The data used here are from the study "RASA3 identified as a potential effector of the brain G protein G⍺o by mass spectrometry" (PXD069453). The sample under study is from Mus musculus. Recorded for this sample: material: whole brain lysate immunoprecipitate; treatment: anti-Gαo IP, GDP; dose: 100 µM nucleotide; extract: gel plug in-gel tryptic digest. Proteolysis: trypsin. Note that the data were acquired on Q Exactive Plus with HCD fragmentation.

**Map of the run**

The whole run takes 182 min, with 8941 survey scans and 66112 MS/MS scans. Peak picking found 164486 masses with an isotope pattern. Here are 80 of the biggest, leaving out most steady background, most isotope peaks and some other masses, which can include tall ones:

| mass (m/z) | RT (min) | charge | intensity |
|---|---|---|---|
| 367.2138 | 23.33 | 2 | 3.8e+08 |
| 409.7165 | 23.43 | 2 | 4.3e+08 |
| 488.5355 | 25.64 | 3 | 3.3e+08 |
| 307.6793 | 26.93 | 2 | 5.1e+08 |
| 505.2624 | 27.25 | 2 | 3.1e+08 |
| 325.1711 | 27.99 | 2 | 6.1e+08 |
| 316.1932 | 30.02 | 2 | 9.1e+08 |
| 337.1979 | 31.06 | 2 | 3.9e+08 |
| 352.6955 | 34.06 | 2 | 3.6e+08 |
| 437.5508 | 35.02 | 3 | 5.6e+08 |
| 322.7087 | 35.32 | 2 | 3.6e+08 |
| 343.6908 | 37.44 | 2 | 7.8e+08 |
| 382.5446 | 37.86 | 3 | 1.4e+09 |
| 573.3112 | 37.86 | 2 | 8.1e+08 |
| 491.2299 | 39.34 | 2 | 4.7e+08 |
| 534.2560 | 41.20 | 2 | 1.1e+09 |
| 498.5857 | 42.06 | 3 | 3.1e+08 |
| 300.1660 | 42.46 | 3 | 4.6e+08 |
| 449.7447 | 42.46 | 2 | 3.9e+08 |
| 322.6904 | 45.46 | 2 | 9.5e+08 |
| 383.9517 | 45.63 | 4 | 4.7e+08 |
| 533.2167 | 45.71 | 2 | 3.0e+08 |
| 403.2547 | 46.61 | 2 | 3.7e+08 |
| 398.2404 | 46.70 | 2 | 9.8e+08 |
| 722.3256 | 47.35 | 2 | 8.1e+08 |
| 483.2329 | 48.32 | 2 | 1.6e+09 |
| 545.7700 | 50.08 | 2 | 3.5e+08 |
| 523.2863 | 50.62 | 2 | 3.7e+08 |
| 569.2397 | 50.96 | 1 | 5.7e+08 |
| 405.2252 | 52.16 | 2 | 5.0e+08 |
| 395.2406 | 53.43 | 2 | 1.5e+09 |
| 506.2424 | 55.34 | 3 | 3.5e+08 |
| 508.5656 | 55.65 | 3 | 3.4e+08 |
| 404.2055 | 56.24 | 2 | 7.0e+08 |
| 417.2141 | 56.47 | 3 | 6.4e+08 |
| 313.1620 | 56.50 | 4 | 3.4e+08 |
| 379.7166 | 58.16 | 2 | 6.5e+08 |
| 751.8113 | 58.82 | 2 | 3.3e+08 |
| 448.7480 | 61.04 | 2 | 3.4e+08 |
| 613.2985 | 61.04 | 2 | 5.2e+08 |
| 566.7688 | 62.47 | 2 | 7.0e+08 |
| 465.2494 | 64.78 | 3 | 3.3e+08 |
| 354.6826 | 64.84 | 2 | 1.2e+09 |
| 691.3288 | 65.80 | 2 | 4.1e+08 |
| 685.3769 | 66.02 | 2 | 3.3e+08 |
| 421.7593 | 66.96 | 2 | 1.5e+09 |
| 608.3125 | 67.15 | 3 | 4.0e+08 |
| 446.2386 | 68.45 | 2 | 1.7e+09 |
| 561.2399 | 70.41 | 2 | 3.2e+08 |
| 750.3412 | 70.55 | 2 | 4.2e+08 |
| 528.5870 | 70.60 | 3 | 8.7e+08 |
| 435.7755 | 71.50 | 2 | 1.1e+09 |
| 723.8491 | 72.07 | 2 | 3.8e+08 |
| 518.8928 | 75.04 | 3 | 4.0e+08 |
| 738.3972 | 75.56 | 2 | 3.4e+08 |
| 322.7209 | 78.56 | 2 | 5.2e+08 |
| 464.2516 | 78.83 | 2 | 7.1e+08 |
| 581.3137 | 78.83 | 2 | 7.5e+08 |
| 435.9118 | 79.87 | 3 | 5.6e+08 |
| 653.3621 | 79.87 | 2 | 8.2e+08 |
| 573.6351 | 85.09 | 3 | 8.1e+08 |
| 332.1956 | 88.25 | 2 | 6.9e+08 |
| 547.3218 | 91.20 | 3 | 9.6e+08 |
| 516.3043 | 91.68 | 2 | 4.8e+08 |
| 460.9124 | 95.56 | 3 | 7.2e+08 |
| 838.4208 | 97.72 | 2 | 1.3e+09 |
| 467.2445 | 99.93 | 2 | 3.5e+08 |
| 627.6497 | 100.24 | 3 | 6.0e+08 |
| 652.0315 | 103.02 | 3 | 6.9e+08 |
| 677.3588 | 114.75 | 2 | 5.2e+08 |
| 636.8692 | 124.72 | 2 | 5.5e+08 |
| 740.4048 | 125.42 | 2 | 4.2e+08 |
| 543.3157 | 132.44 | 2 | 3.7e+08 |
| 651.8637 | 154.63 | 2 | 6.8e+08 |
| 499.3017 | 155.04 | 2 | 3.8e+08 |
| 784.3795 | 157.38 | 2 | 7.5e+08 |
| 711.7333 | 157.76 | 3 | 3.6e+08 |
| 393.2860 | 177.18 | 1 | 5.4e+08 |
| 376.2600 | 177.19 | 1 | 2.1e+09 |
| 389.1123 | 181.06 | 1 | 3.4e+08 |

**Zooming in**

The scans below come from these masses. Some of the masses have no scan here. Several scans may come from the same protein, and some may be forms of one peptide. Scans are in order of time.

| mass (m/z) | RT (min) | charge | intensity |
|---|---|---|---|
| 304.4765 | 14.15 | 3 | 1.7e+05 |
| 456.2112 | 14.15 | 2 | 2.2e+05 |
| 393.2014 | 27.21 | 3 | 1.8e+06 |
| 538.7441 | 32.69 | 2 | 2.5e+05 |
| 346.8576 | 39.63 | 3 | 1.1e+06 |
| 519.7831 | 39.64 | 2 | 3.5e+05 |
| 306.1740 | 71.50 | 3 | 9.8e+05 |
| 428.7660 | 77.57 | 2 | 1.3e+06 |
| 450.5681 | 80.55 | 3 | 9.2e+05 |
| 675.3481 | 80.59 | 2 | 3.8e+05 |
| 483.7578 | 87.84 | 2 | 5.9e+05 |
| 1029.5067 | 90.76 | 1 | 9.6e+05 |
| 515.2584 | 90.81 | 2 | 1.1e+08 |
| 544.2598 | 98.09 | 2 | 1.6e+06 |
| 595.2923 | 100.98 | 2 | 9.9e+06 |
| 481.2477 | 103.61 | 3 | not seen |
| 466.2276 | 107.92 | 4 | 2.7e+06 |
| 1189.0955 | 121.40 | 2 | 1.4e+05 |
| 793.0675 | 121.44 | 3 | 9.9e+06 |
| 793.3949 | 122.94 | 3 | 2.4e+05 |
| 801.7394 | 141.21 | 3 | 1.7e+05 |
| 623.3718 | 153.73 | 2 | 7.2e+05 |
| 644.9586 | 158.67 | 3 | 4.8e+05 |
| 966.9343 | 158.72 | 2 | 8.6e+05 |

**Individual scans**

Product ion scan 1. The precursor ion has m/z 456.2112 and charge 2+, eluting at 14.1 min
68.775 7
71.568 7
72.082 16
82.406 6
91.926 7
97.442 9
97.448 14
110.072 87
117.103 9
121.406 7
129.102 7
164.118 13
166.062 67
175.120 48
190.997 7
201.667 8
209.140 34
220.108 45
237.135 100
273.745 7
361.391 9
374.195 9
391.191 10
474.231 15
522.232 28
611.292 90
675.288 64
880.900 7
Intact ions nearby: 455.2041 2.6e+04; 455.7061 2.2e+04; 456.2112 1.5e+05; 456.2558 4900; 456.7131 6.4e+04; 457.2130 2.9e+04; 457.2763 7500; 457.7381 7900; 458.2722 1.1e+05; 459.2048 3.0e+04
Peak annotations: 175.12 -> y1 +R, 391.19 -> y3 +SE, 675.29 -> y5 +HM(+15.99), 237.14 -> b2 +VH, 374.20 -> b3 +H, 474.23 -> y4-CH4SO, 611.29 -> y5-CH4SO, 209.14 -> a2, 72.08 -> imm. V, 110.07 -> imm. H
Suggested sequence: VHHM(+15.99)SER, probability 95%
Protein: BTB/POZ domain-containing protein KCTD6 (Kctd6, Q8BNL5)

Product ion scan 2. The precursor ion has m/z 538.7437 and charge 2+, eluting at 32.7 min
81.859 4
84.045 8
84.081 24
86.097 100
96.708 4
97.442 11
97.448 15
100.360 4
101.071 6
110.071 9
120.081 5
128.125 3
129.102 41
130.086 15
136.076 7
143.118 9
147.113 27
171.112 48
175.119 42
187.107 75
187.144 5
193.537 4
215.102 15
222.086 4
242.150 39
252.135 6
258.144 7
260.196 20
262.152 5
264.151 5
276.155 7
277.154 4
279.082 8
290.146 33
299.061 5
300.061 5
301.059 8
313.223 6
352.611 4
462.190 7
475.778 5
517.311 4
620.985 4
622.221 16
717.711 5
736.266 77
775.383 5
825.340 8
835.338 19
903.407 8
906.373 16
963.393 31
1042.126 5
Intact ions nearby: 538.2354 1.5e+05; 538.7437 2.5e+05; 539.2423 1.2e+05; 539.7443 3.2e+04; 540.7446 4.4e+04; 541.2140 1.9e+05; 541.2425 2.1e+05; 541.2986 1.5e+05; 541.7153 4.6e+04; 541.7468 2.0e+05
Peak annotations: 175.12 -> y1 +R, 290.15 -> y2 +D, 462.19 -> y4 +GD, 622.22 -> y5 +C(+57.02), 736.27 -> y6 +N, 835.34 -> y7 +V, 906.37 -> y8 +A, 963.39 -> y9 +G, 171.11 -> b2 +IG, 242.15 -> b3 +A, 143.12 -> a2, 86.10 -> imm. L/I
Suggested sequence: IGAVNC(+57.02)GDDR, probability 99%
Protein: DnaJ homolog subfamily C member 10 (Dnajc10, Q9DC23)

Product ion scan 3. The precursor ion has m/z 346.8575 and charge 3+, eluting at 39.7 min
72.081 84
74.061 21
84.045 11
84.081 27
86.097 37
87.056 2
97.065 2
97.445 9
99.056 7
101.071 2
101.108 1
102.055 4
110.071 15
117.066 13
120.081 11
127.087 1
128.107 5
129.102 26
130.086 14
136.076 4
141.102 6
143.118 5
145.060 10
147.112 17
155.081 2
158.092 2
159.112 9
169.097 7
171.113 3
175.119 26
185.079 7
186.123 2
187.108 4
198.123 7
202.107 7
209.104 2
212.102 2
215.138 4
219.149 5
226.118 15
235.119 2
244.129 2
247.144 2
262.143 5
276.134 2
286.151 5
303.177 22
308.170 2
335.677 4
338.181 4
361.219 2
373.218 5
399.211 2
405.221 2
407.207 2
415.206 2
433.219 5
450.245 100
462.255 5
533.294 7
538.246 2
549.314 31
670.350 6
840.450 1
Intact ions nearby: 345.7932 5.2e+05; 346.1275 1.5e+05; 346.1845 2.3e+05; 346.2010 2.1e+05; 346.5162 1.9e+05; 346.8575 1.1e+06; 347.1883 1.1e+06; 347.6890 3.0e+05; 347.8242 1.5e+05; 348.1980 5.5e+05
Peak annotations: 147.11 -> y1 +K, 74.06 -> y1++, 262.14 -> y2 +D, 462.26 -> y4 +SL, 533.29 -> y5 +A, 670.35 -> y6 +H, 335.68 -> y6++, 840.45 -> y8 +AV, 129.10 -> y1-H2O, 130.09 -> y1-NH3, 244.13 -> y2-H2O, 171.11 -> a2, 308.17 -> int. AVH, 405.22 -> int. PAVH, 72.08 -> imm. V, 84.08 -> imm. K-NH3, 86.10 -> imm. L/I, 101.11 -> imm. K, 110.07 -> imm. H
Suggested sequence: TPAVHASLDK, probability 99%
Protein: Hemoglobin subunit alpha (Hba, P01942) (or a close relative)

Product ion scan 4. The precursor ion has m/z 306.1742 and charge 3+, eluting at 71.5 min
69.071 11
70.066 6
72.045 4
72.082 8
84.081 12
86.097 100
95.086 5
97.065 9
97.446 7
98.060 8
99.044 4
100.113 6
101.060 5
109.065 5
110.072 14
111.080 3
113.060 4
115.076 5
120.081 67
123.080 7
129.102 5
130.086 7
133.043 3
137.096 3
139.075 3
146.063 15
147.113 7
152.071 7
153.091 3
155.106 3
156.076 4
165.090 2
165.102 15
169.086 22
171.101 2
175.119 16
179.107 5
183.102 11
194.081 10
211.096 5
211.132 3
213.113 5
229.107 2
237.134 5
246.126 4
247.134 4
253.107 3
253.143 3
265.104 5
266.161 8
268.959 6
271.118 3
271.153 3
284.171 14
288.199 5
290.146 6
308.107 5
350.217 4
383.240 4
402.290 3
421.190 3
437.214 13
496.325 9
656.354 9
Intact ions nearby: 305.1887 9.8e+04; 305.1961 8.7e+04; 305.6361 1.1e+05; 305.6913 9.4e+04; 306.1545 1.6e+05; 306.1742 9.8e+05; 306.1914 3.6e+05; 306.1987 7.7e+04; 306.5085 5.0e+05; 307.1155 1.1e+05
Peak annotations: 147.11 -> y1 +K, 284.17 -> y2 +H, 383.24 -> y3 +V, 496.33 -> y4 +L, 656.35 -> y5 +C(+57.02), 421.19 -> b3 +IFC(+57.02), 129.10 -> y1-H2O, 130.09 -> y1-NH3, 266.16 -> y2-H2O, 237.13 -> int. VH, 308.11 -> int. FC(+57.02), 350.22 -> int. LVH, 72.08 -> imm. V, 84.08 -> imm. K-NH3, 86.10 -> imm. L/I, 110.07 -> imm. H, 120.08 -> imm. F, 133.04 -> imm. C(cam)
Suggested sequence: IFC(+57.02)LVHK, probability 99%
Protein: Ras-related GTP-binding protein A (Rraga, Q80X95) (or a close relative)

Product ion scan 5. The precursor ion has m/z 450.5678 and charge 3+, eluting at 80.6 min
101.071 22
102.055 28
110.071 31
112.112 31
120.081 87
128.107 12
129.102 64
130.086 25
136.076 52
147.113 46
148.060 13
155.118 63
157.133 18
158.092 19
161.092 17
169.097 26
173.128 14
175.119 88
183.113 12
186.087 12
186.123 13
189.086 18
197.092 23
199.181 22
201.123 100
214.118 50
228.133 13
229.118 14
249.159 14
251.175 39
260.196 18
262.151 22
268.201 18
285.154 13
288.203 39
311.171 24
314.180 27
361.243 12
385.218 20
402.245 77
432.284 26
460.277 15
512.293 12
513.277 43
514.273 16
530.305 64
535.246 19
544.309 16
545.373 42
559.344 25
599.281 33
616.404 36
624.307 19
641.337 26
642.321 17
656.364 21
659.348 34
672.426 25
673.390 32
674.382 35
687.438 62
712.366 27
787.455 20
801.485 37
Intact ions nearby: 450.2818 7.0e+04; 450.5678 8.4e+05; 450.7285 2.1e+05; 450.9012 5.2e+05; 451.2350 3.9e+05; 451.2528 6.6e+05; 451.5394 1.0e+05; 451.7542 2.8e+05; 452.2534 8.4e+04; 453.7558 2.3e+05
Peak annotations: 175.12 -> y1 +R, 288.20 -> y2 +L, 402.25 -> y3 +N, 530.31 -> y4 +Q, 659.35 -> y5 +E, 268.20 -> b2 +(+26.02)-IK, 544.31 -> b4 +FE, 158.09 -> y1-NH3, 385.22 -> y3-NH3, 512.29 -> y4-H2O, 513.28 -> y4-NH3, 641.34 -> y5-H2O, 642.32 -> y5-NH3, 251.18 -> b2-NH3, 112.11 -> a1, 101.07 -> imm. Q, 102.06 -> imm. E, 120.08 -> imm. F
Suggested sequence: (+26.02)-IKFEM(+15.99)EQNLR, probability 85%; or another sequence or form, probability 15%
Protein: Keratin, type I cytoskeletal 9 (KRT9, P35527, Homo sapiens) (or a close relative), a common contaminant

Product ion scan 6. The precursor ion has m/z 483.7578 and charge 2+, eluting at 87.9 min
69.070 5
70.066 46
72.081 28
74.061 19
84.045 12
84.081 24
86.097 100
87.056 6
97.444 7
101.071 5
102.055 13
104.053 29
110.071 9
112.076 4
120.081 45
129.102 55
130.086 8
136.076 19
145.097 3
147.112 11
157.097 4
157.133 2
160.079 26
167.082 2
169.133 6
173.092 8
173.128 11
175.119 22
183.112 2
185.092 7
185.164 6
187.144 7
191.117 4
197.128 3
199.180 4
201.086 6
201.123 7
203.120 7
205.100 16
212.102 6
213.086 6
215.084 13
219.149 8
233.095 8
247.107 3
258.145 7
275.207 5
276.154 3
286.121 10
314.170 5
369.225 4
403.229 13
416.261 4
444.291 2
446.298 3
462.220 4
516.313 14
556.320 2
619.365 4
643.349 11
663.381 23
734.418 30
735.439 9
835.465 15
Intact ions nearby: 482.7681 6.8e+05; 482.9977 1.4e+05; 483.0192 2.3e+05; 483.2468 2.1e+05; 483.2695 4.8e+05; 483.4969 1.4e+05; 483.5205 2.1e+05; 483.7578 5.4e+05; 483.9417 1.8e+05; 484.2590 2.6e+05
Peak annotations: 175.12 -> y1 +R, 403.23 -> y3 +VE, 516.31 -> y4 +I, 663.38 -> y5 +F, 734.42 -> y6 +A, 835.47 -> y7 +T, 233.10 -> b2 +MT, 215.08 -> b2-H2O, 286.12 -> b3-H2O, 205.10 -> a2, 145.10 -> int. TA-CO, 173.09 -> int. TA, 72.08 -> imm. V, 74.06 -> imm. T, 84.05 -> imm. E-H2O, 86.10 -> imm. L/I, 102.06 -> imm. E, 104.05 -> imm. M, 120.08 -> imm. F
Suggested sequence: MTAFIVER, probability 99%
Protein: Complex I assembly factor ACAD9, mitochondrial (Acad9, Q8JZN5)

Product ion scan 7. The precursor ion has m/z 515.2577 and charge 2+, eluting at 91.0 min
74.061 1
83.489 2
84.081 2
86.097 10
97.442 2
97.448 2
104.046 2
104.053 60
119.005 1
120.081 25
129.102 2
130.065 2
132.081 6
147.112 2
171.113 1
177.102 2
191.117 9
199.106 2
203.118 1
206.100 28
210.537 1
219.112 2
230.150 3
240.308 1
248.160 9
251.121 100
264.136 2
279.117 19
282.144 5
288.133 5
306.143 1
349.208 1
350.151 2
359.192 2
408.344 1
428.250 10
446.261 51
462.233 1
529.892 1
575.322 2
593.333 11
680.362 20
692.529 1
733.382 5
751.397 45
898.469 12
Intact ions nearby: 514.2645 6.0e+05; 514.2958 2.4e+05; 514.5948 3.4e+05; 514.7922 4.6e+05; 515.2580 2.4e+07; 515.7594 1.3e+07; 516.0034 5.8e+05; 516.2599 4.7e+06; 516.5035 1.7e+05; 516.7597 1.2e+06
Peak annotations: 147.11 -> y1 +K, 248.16 -> y2 +T, 349.21 -> y3 +T, 446.26 -> y4 +P, 593.33 -> y5 +F, 680.36 -> y6 +S, 751.40 -> y7 +A, 898.47 -> y8 +F, 279.12 -> b2 +MF, 350.15 -> b3 +A, 129.10 -> y1-H2O, 230.15 -> y2-H2O, 428.25 -> y4-H2O, 575.32 -> y5-H2O, 733.38 -> y7-H2O, 251.12 -> a2, 171.11 -> int. PT-CO, 191.12 -> int. FA-CO, 199.11 -> int. PT, 219.11 -> int. FA, 288.13 -> int. FAS-H2O, 306.14 -> int. FAS, 74.06 -> imm. T, 84.08 -> imm. K-NH3, 104.05 -> imm. M, 120.08 -> imm. F
Suggested sequence: MFASFPTTK, probability 99%
Protein: Hemoglobin subunit alpha (Hba, P01942) (or a close relative)

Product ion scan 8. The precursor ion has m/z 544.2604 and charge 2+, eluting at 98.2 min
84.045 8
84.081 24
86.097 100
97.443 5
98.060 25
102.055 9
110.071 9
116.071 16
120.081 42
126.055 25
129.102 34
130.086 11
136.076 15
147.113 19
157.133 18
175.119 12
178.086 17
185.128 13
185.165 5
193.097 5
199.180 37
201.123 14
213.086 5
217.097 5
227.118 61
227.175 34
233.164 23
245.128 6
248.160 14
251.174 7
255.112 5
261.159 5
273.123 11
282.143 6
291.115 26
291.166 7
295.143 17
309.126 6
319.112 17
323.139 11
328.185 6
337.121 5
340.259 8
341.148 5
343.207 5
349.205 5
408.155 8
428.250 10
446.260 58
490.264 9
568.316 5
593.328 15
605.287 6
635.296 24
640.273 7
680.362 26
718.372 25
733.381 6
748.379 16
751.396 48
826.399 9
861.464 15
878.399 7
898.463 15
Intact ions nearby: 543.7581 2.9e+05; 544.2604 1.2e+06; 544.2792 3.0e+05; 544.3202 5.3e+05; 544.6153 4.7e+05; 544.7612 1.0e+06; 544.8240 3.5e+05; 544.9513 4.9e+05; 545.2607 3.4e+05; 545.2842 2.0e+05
Relative to scan 7, the neutral mass is about 58.01 Da heavier. The peaks in common include that scan's y1, y2, y3, y4, y5, y6, y7 and y8. Moved by the same mass: scan 7's b2 to 337.12, b3 to 408.16.
Peak annotations: 147.11 -> y1 +K, 248.16 -> y2 +T, 349.21 -> y3 +T, 446.26 -> y4 +P, 593.33 -> y5 +F, 680.36 -> y6 +S, 751.40 -> y7 +A, 898.46 -> y8 +F, 337.12 -> b2 +(+42.01)-M(+15.99)F, 408.16 -> b3 +A, 129.10 -> y1-H2O, 130.09 -> y1-NH3, 428.25 -> y4-H2O, 733.38 -> y7-H2O, 273.12 -> b2-CH4SO, 319.11 -> b2-H2O, 309.13 -> a2, 84.08 -> imm. K-NH3, 120.08 -> imm. F
Suggested sequence: (+42.01)-M(+15.99)FASFPTTK, probability 90%
Protein: Hemoglobin subunit alpha (Hba, P01942) (or a close relative)

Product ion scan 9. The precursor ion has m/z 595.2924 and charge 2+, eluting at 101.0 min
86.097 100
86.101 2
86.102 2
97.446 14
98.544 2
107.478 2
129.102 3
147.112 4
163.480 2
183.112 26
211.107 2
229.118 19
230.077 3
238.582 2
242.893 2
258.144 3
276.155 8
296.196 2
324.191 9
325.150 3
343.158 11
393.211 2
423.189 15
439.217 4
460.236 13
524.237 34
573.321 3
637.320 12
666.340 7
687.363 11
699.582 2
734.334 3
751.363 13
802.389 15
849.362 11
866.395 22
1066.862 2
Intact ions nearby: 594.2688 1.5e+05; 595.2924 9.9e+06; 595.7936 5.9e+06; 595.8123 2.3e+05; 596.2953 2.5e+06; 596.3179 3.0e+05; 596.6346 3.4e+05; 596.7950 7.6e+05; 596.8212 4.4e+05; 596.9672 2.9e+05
Peak annotations: 147.11 -> y1 +K, 276.16 -> y2 +E, 423.19 -> y3 +M(+15.99), 524.24 -> y4 +T, 637.32 -> y5 +L, 751.36 -> y6 +N, 866.40 -> y7 +D, 211.11 -> b2 +(-17.03)-QV, 324.19 -> b3 +L, 439.22 -> b4 +D, 666.34 -> b6 +NL, 129.10 -> y1-H2O, 258.14 -> y2-H2O, 460.24 -> y4-CH4SO, 573.32 -> y5-CH4SO, 687.36 -> y6-CH4SO, 734.33 -> y6-NH3, 802.39 -> y7-CH4SO, 849.36 -> y7-NH3, 183.11 -> a2, 296.20 -> a3, 229.12 -> int. LD, 230.08 -> int. DN, 343.16 -> int. LDN, 86.10 -> imm. L/I
Suggested sequence: (-17.03)-QVLDNLTM(+15.99)EK, probability 99%
Protein: Keratin, type I cytoskeletal 9 (KRT9, P35527, Homo sapiens) (or a close relative), a common contaminant

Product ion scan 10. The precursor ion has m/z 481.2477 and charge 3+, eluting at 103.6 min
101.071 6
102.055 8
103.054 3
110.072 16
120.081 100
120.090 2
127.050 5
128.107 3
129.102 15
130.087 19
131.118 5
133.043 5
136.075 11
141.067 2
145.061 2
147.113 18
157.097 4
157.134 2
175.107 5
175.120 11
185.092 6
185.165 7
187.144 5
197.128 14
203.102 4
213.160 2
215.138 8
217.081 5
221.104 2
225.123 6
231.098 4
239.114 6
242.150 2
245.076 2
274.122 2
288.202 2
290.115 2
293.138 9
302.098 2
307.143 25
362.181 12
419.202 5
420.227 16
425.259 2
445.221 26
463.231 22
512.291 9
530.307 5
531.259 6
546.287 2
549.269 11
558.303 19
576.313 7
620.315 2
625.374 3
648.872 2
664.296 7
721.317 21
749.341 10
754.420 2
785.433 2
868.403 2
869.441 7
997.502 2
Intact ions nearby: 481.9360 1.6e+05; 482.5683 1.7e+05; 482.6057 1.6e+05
Peak annotations: 175.12 -> y1 +R, 288.20 -> y2 +L, 425.26 -> y3 +H, 512.29 -> y4 +S, 625.37 -> y5 +L, 754.42 -> y6 +E, 869.44 -> y7 +D, 997.50 -> y8 +Q, 620.32 -> y10++ +EL, 203.10 -> b2 +TT, 445.22 -> b4 +EL, 185.09 -> b2-H2O, 175.11 -> a2, 101.07 -> imm. Q, 102.06 -> imm. E, 110.07 -> imm. H
Suggested sequence: TTELQDELSHLR, probability 99%
Protein: Mitochondrial fission regulator 1-like (Mtfr1l, Q9CWE0)

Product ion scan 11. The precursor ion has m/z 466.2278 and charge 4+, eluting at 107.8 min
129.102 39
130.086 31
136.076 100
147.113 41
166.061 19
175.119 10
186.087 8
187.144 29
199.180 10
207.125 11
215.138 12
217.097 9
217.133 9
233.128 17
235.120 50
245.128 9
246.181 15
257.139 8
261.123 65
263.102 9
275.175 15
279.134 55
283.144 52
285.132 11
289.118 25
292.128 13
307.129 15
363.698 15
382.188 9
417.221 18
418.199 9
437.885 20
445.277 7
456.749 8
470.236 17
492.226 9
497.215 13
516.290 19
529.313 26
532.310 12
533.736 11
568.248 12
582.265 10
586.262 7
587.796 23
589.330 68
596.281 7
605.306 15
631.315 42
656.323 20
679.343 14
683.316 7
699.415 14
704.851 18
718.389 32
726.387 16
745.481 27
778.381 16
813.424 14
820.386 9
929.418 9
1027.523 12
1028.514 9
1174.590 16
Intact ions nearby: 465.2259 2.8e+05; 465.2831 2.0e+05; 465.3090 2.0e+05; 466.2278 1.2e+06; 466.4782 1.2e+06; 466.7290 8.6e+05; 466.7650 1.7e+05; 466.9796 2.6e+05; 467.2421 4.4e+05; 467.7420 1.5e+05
Peak annotations: 147.11 -> y1 +K, 246.18 -> y2 +V, 445.28 -> y4 +AQ, 532.31 -> y5 +S, 589.33 -> y6 +G, 726.39 -> y7 +H, 363.70 -> y7++, 813.42 -> y8 +S, 456.75 -> y9++ +V, 1027.52 -> y10 +D, 1174.59 -> y11 +F, 587.80 -> y11++, 656.32 -> y12++ +H, 437.89 -> y12+++, 704.85 -> y13++ +P, 470.24 -> y13+++, 778.38 -> y14++ +F, 307.13 -> b2 +(+42.01)-TY, 129.10 -> y1-H2O, 130.09 -> y1-NH3, 289.12 -> b2-H2O, 279.13 -> a2, 207.13 -> int. PH-CO, 217.13 -> int. FP-CO, 235.12 -> int. PH, 245.13 -> int. FP, 257.14 -> int. HF-CO, 263.10 -> int. FD, 285.13 -> int. HF, 382.19 -> int. FPH, 497.22 -> int. PHFD, 596.28 -> int. PHFDV, 683.32 -> int. PHFDVS, 136.08 -> imm. Y
Suggested sequence: (+42.01)-TYFPHFDVSHGSAQVK, probability 80%; or another sequence or form, probability 20%
Protein: Hemoglobin subunit alpha (Hba, P01942) (or a close relative), if the peptide is right

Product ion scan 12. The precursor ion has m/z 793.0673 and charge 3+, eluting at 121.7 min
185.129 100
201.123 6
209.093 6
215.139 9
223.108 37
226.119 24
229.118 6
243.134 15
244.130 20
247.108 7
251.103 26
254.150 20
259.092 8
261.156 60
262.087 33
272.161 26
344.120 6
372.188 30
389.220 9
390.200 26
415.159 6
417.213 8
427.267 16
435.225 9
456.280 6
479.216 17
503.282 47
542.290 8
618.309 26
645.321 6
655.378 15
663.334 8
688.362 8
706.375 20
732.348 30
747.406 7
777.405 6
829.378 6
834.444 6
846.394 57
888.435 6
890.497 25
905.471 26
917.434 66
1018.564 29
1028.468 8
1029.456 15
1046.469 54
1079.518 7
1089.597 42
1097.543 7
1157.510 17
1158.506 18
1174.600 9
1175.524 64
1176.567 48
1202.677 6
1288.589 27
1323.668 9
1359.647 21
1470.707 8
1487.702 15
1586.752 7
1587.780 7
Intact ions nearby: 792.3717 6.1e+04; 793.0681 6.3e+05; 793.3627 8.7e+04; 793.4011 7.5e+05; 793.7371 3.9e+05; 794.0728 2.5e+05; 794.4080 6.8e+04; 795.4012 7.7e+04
Peak annotations: 261.16 -> y2 +NK, 390.20 -> y3 +E, 503.28 -> y4 +L, 618.31 -> y5 +D, 732.35 -> y6 +N, 846.39 -> y7 +N, 917.43 -> y8 +A, 1046.47 -> y9 +E, 1175.52 -> y10 +E, 1288.59 -> y11 +L, 1359.65 -> y12 +A, 1487.70 -> y13 +Q, 1586.75 -> y14 +V, 185.13 -> b2 +LA, 272.16 -> b3 +S, 435.23 -> b4 +Y, 663.33 -> b6 +LD, 890.50 -> b8 +KV, 1018.56 -> b9 +Q, 1089.60 -> b10 +A, 1202.68 -> b11 +L, 244.13 -> y2-NH3, 372.19 -> y3-H2O, 829.38 -> y7-NH3, 1028.47 -> y9-H2O, 1029.46 -> y9-NH3, 1157.51 -> y10-H2O, 1158.51 -> y10-NH3, 254.15 -> b3-H2O, 417.21 -> b4-H2O, 645.32 -> b6-H2O, 201.12 -> int. LD-CO, 215.14 -> int. LE-CO, 223.11 -> int. SY-CO, 229.12 -> int. LD, 243.13 -> int. LE, 251.10 -> int. SY, 259.09 -> int. EE, 344.12 -> int. NND, 415.16 -> int. ANND, 427.27 -> int. KVQA, 456.28 -> int. LDKV, 479.22 -> int. SYLD
Suggested sequence: LASYLDKVQALEEANNDLENK, probability 99%
Protein: Keratin, type I cytoskeletal 9 (KRT9, P35527, Homo sapiens) (or a close relative), a common contaminant

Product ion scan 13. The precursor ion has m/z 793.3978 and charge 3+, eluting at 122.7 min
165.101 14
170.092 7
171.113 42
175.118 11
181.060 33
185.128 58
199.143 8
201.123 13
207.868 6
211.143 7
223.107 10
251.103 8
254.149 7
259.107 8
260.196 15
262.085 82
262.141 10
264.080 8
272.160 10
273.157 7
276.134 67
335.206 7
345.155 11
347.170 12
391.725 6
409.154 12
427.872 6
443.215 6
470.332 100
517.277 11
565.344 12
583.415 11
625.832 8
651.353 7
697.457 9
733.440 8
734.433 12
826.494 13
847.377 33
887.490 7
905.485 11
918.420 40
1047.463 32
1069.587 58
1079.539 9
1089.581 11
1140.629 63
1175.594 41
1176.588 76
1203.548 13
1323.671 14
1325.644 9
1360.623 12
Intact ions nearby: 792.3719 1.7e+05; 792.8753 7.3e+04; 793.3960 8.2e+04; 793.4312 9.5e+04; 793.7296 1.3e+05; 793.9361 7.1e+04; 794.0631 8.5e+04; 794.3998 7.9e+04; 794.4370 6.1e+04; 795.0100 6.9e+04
Relative to scan 12, the neutral mass is about 0.99 Da heavier. The peaks in common include scan 12's b2, b3 and b10. Moved by the same mass: that scan's y2 to 262.14, y7 to 847.38, y8 to 918.42, y9 to 1047.46, y12 to 1360.62.
Peak annotations: 262.14 -> y2 +N(+0.98)K, 847.38 -> y7, 918.42 -> y8 +A, 1047.46 -> y9 +E, 1360.62 -> y12 +ALE, 185.13 -> b2 +LA, 272.16 -> b3 +S, 1089.58 -> b10, 254.15 -> b3-H2O
Suggested sequence: LASYLDKVQALEEANNDLEN(+0.98)K, probability 70%; or LASYLDKVQALEEANN(+0.98)DLENK, probability 10%; or LASYLDKVQALEEAN(+0.98)NDLENK, probability 10%
The site of the modification is ambiguous.
Protein: Keratin, type I cytoskeletal 9 (KRT9, P35527, Homo sapiens) (or a close relative), a common contaminant

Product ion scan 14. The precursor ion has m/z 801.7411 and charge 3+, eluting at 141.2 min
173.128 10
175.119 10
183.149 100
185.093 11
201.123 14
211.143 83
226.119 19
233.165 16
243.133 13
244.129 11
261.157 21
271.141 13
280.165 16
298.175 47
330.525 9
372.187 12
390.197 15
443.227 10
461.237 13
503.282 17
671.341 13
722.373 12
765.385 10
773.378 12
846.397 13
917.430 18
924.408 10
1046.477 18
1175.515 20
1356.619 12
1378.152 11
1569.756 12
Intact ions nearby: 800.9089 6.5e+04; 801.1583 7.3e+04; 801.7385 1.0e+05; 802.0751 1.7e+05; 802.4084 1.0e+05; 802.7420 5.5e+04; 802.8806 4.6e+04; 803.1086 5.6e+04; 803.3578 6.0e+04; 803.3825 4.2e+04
Compared with scan 12, this peptide measures about 26.02 Da heavier. The peaks in common include that scan's y2, y3, y4, y7, y8, y9 and y10. Shifted by that mass: scan 12's b2 to 211.14, b3 to 298.18, b4 to 461.24.
Peak annotations: 261.16 -> y2 +NK, 390.20 -> y3 +E, 503.28 -> y4 +L, 846.40 -> y7 +NND, 917.43 -> y8 +A, 1046.48 -> y9 +E, 1175.52 -> y10 +E, 211.14 -> b2 +(+26.02)-LA, 298.18 -> b3 +S, 461.24 -> b4 +Y, 244.13 -> y2-NH3, 372.19 -> y3-H2O, 280.17 -> b3-H2O, 443.23 -> b4-H2O, 671.34 -> b6-H2O, 183.15 -> a2, 243.13 -> int. LE
Suggested sequence: (+26.02)-LASYLDKVQALEEANNDLENK, probability 90%
Protein: Keratin, type I cytoskeletal 9 (KRT9, P35527, Homo sapiens) (or a close relative), a common contaminant

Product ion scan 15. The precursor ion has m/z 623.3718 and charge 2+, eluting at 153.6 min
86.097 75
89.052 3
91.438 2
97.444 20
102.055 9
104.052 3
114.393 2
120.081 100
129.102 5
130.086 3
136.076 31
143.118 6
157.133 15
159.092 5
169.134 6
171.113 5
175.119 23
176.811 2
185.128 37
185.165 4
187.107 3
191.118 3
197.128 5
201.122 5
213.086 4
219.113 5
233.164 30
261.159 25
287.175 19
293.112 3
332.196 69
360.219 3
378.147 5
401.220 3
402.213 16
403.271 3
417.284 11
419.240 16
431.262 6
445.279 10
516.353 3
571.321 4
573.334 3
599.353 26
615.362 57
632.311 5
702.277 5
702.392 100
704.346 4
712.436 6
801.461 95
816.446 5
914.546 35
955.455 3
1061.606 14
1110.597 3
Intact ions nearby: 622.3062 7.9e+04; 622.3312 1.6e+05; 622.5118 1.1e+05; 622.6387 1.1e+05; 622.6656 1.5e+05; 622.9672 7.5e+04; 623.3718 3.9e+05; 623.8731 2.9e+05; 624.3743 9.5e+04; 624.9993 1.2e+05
Peak annotations: 175.12 -> y1 +R, 419.24 -> y3 +PF, 615.36 -> y5 +PV, 702.39 -> y6 +S, 801.46 -> y7 +V, 914.55 -> y8 +L, 1061.61 -> y9 +F, 185.13 -> b2 +LA, 332.20 -> b3 +F, 445.28 -> b4 +L, 402.21 -> y3-NH3, 157.13 -> a2, 417.28 -> a4, 169.13 -> int. PV-CO, 187.11 -> int. VS, 191.12 -> int. AF-CO, 197.13 -> int. PV, 219.11 -> int. AF, 233.16 -> int. FL-CO, 261.16 -> int. FL, 431.26 -> int. AFLV, 86.10 -> imm. L/I, 120.08 -> imm. F
Suggested sequence: LAFLVSPVPFR, probability 99%
Protein: Sorbin and SH3 domain-containing protein 2 (Sorbs2, Q3UTJ2)

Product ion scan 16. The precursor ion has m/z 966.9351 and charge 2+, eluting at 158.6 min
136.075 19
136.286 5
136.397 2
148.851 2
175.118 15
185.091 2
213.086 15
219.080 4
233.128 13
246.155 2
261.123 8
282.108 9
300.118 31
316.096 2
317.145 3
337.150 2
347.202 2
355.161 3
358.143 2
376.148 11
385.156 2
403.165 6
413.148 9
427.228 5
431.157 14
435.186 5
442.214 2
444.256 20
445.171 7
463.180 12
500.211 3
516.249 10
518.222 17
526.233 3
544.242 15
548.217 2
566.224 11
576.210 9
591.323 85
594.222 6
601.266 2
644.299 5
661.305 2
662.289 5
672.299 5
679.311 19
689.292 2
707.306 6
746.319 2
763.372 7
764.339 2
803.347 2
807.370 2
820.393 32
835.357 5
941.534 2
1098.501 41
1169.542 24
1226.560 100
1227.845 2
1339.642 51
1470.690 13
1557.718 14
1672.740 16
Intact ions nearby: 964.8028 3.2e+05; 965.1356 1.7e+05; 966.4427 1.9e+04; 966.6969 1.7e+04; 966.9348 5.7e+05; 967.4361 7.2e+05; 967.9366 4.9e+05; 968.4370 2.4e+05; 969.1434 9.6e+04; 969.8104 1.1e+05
Peak annotations: 175.12 -> y1 +R, 246.16 -> y2 +A, 347.20 -> y3 +T, 444.26 -> y4 +P, 591.32 -> y5 +F, 763.37 -> y7 +GD, 820.39 -> y8 +G, 1098.50 -> y10 +MF, 1169.54 -> y11 +A, 1226.56 -> y12 +G, 1339.64 -> y13 +L, 1470.69 -> y14 +M, 1557.72 -> y15 +S, 1672.74 -> y16 +D, 261.12 -> b2 +YP, 376.15 -> b3 +D, 463.18 -> b4 +S, 594.22 -> b5 +M, 707.31 -> b6 +L, 835.36 -> b8 +GA, 427.23 -> y4-NH3, 358.14 -> b3-H2O, 445.17 -> b4-H2O, 576.21 -> b5-H2O, 689.29 -> b6-H2O, 746.32 -> b7-H2O, 233.13 -> a2, 435.19 -> a4, 566.22 -> a5, 679.31 -> a6, 807.37 -> a8, 185.09 -> int. PD-CO, 213.09 -> int. PD, 219.08 -> int. SM, 282.11 -> int. PDS-H2O, 300.12 -> int. PDS, 431.16 -> int. PDSM, 544.24 -> int. PDSML, 601.27 -> int. PDSMLG, 136.08 -> imm. Y
Suggested sequence: YPDSMLGAMFGGDFPTAR, probability 99%
Protein: BTB/POZ domain-containing protein KCTD6 (Kctd6, Q8BNL5)

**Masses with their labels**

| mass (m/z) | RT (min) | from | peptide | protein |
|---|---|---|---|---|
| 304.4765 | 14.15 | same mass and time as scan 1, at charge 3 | VHHM(+15.99)SER | Kctd6 |
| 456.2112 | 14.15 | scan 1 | VHHM(+15.99)SER | Kctd6 |
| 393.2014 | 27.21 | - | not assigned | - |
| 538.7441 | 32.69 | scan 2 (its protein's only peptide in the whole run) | IGAVNC(+57.02)GDDR | Dnajc10 (rests on one peptide) |
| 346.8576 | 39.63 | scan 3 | TPAVHASLDK | Hba (or a close relative) |
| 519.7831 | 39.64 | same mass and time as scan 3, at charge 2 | TPAVHASLDK | Hba (or a close relative) |
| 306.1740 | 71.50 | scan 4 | IFC(+57.02)LVHK | Rraga (or a close relative) |
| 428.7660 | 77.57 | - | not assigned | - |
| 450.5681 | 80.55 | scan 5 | (+26.02)-IKFEM(+15.99)EQNLR | KRT9 of Homo sapiens (or a close relative), a contaminant |
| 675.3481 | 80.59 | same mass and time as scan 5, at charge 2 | (+26.02)-IKFEM(+15.99)EQNLR | KRT9 of Homo sapiens (or a close relative), a contaminant |
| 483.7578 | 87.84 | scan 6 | MTAFIVER | Acad9 |
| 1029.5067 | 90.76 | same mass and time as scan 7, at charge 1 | MFASFPTTK | Hba (or a close relative) |
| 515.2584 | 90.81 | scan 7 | MFASFPTTK | Hba (or a close relative) |
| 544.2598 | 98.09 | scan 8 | (+42.01)-M(+15.99)FASFPTTK | Hba (or a close relative) |
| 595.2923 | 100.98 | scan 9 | (-17.03)-QVLDNLTM(+15.99)EK | KRT9 of Homo sapiens (or a close relative), a contaminant |
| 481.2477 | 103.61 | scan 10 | TTELQDELSHLR | Mtfr1l |
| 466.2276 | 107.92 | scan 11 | (+42.01)-TYFPHFDVSHGSAQVK (uncertain) | Hba (or a close relative), if the peptide is right |
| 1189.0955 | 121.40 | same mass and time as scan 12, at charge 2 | LASYLDKVQALEEANNDLENK | KRT9 of Homo sapiens (or a close relative), a contaminant |
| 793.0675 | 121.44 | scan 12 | LASYLDKVQALEEANNDLENK | KRT9 of Homo sapiens (or a close relative), a contaminant |
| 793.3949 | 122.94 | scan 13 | LASYLDKVQALEEANNDLEN(+0.98)K (site uncertain) | KRT9 of Homo sapiens (or a close relative), a contaminant |
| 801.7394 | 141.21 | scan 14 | (+26.02)-LASYLDKVQALEEANNDLENK | KRT9 of Homo sapiens (or a close relative), a contaminant |
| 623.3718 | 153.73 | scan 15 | LAFLVSPVPFR | Sorbs2 |
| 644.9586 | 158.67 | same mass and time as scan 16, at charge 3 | YPDSMLGAMFGGDFPTAR | Kctd6 |
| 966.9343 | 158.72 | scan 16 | YPDSMLGAMFGGDFPTAR | Kctd6 |

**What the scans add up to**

- Scans 1 and 16: 2 peptides of BTB/POZ domain-containing protein KCTD6 (Kctd6, Q8BNL5). These scans cover residues 33-50 and 210-216 of its 237 residues.
- Scans 3, 7 and 8: 2 peptides of Hemoglobin subunit alpha (Hba, P01942). These scans cover residues 33-41 and 119-128 of its 142 residues. Scan 11 may belong here too.
- Scans 5, 9, 12, 13 and 14: 3 peptides of Keratin, type I cytoskeletal 9 (KRT9, P35527, Homo sapiens), a common contaminant. These scans cover residues 164-184, 241-250 and 262-271 of its 623 residues.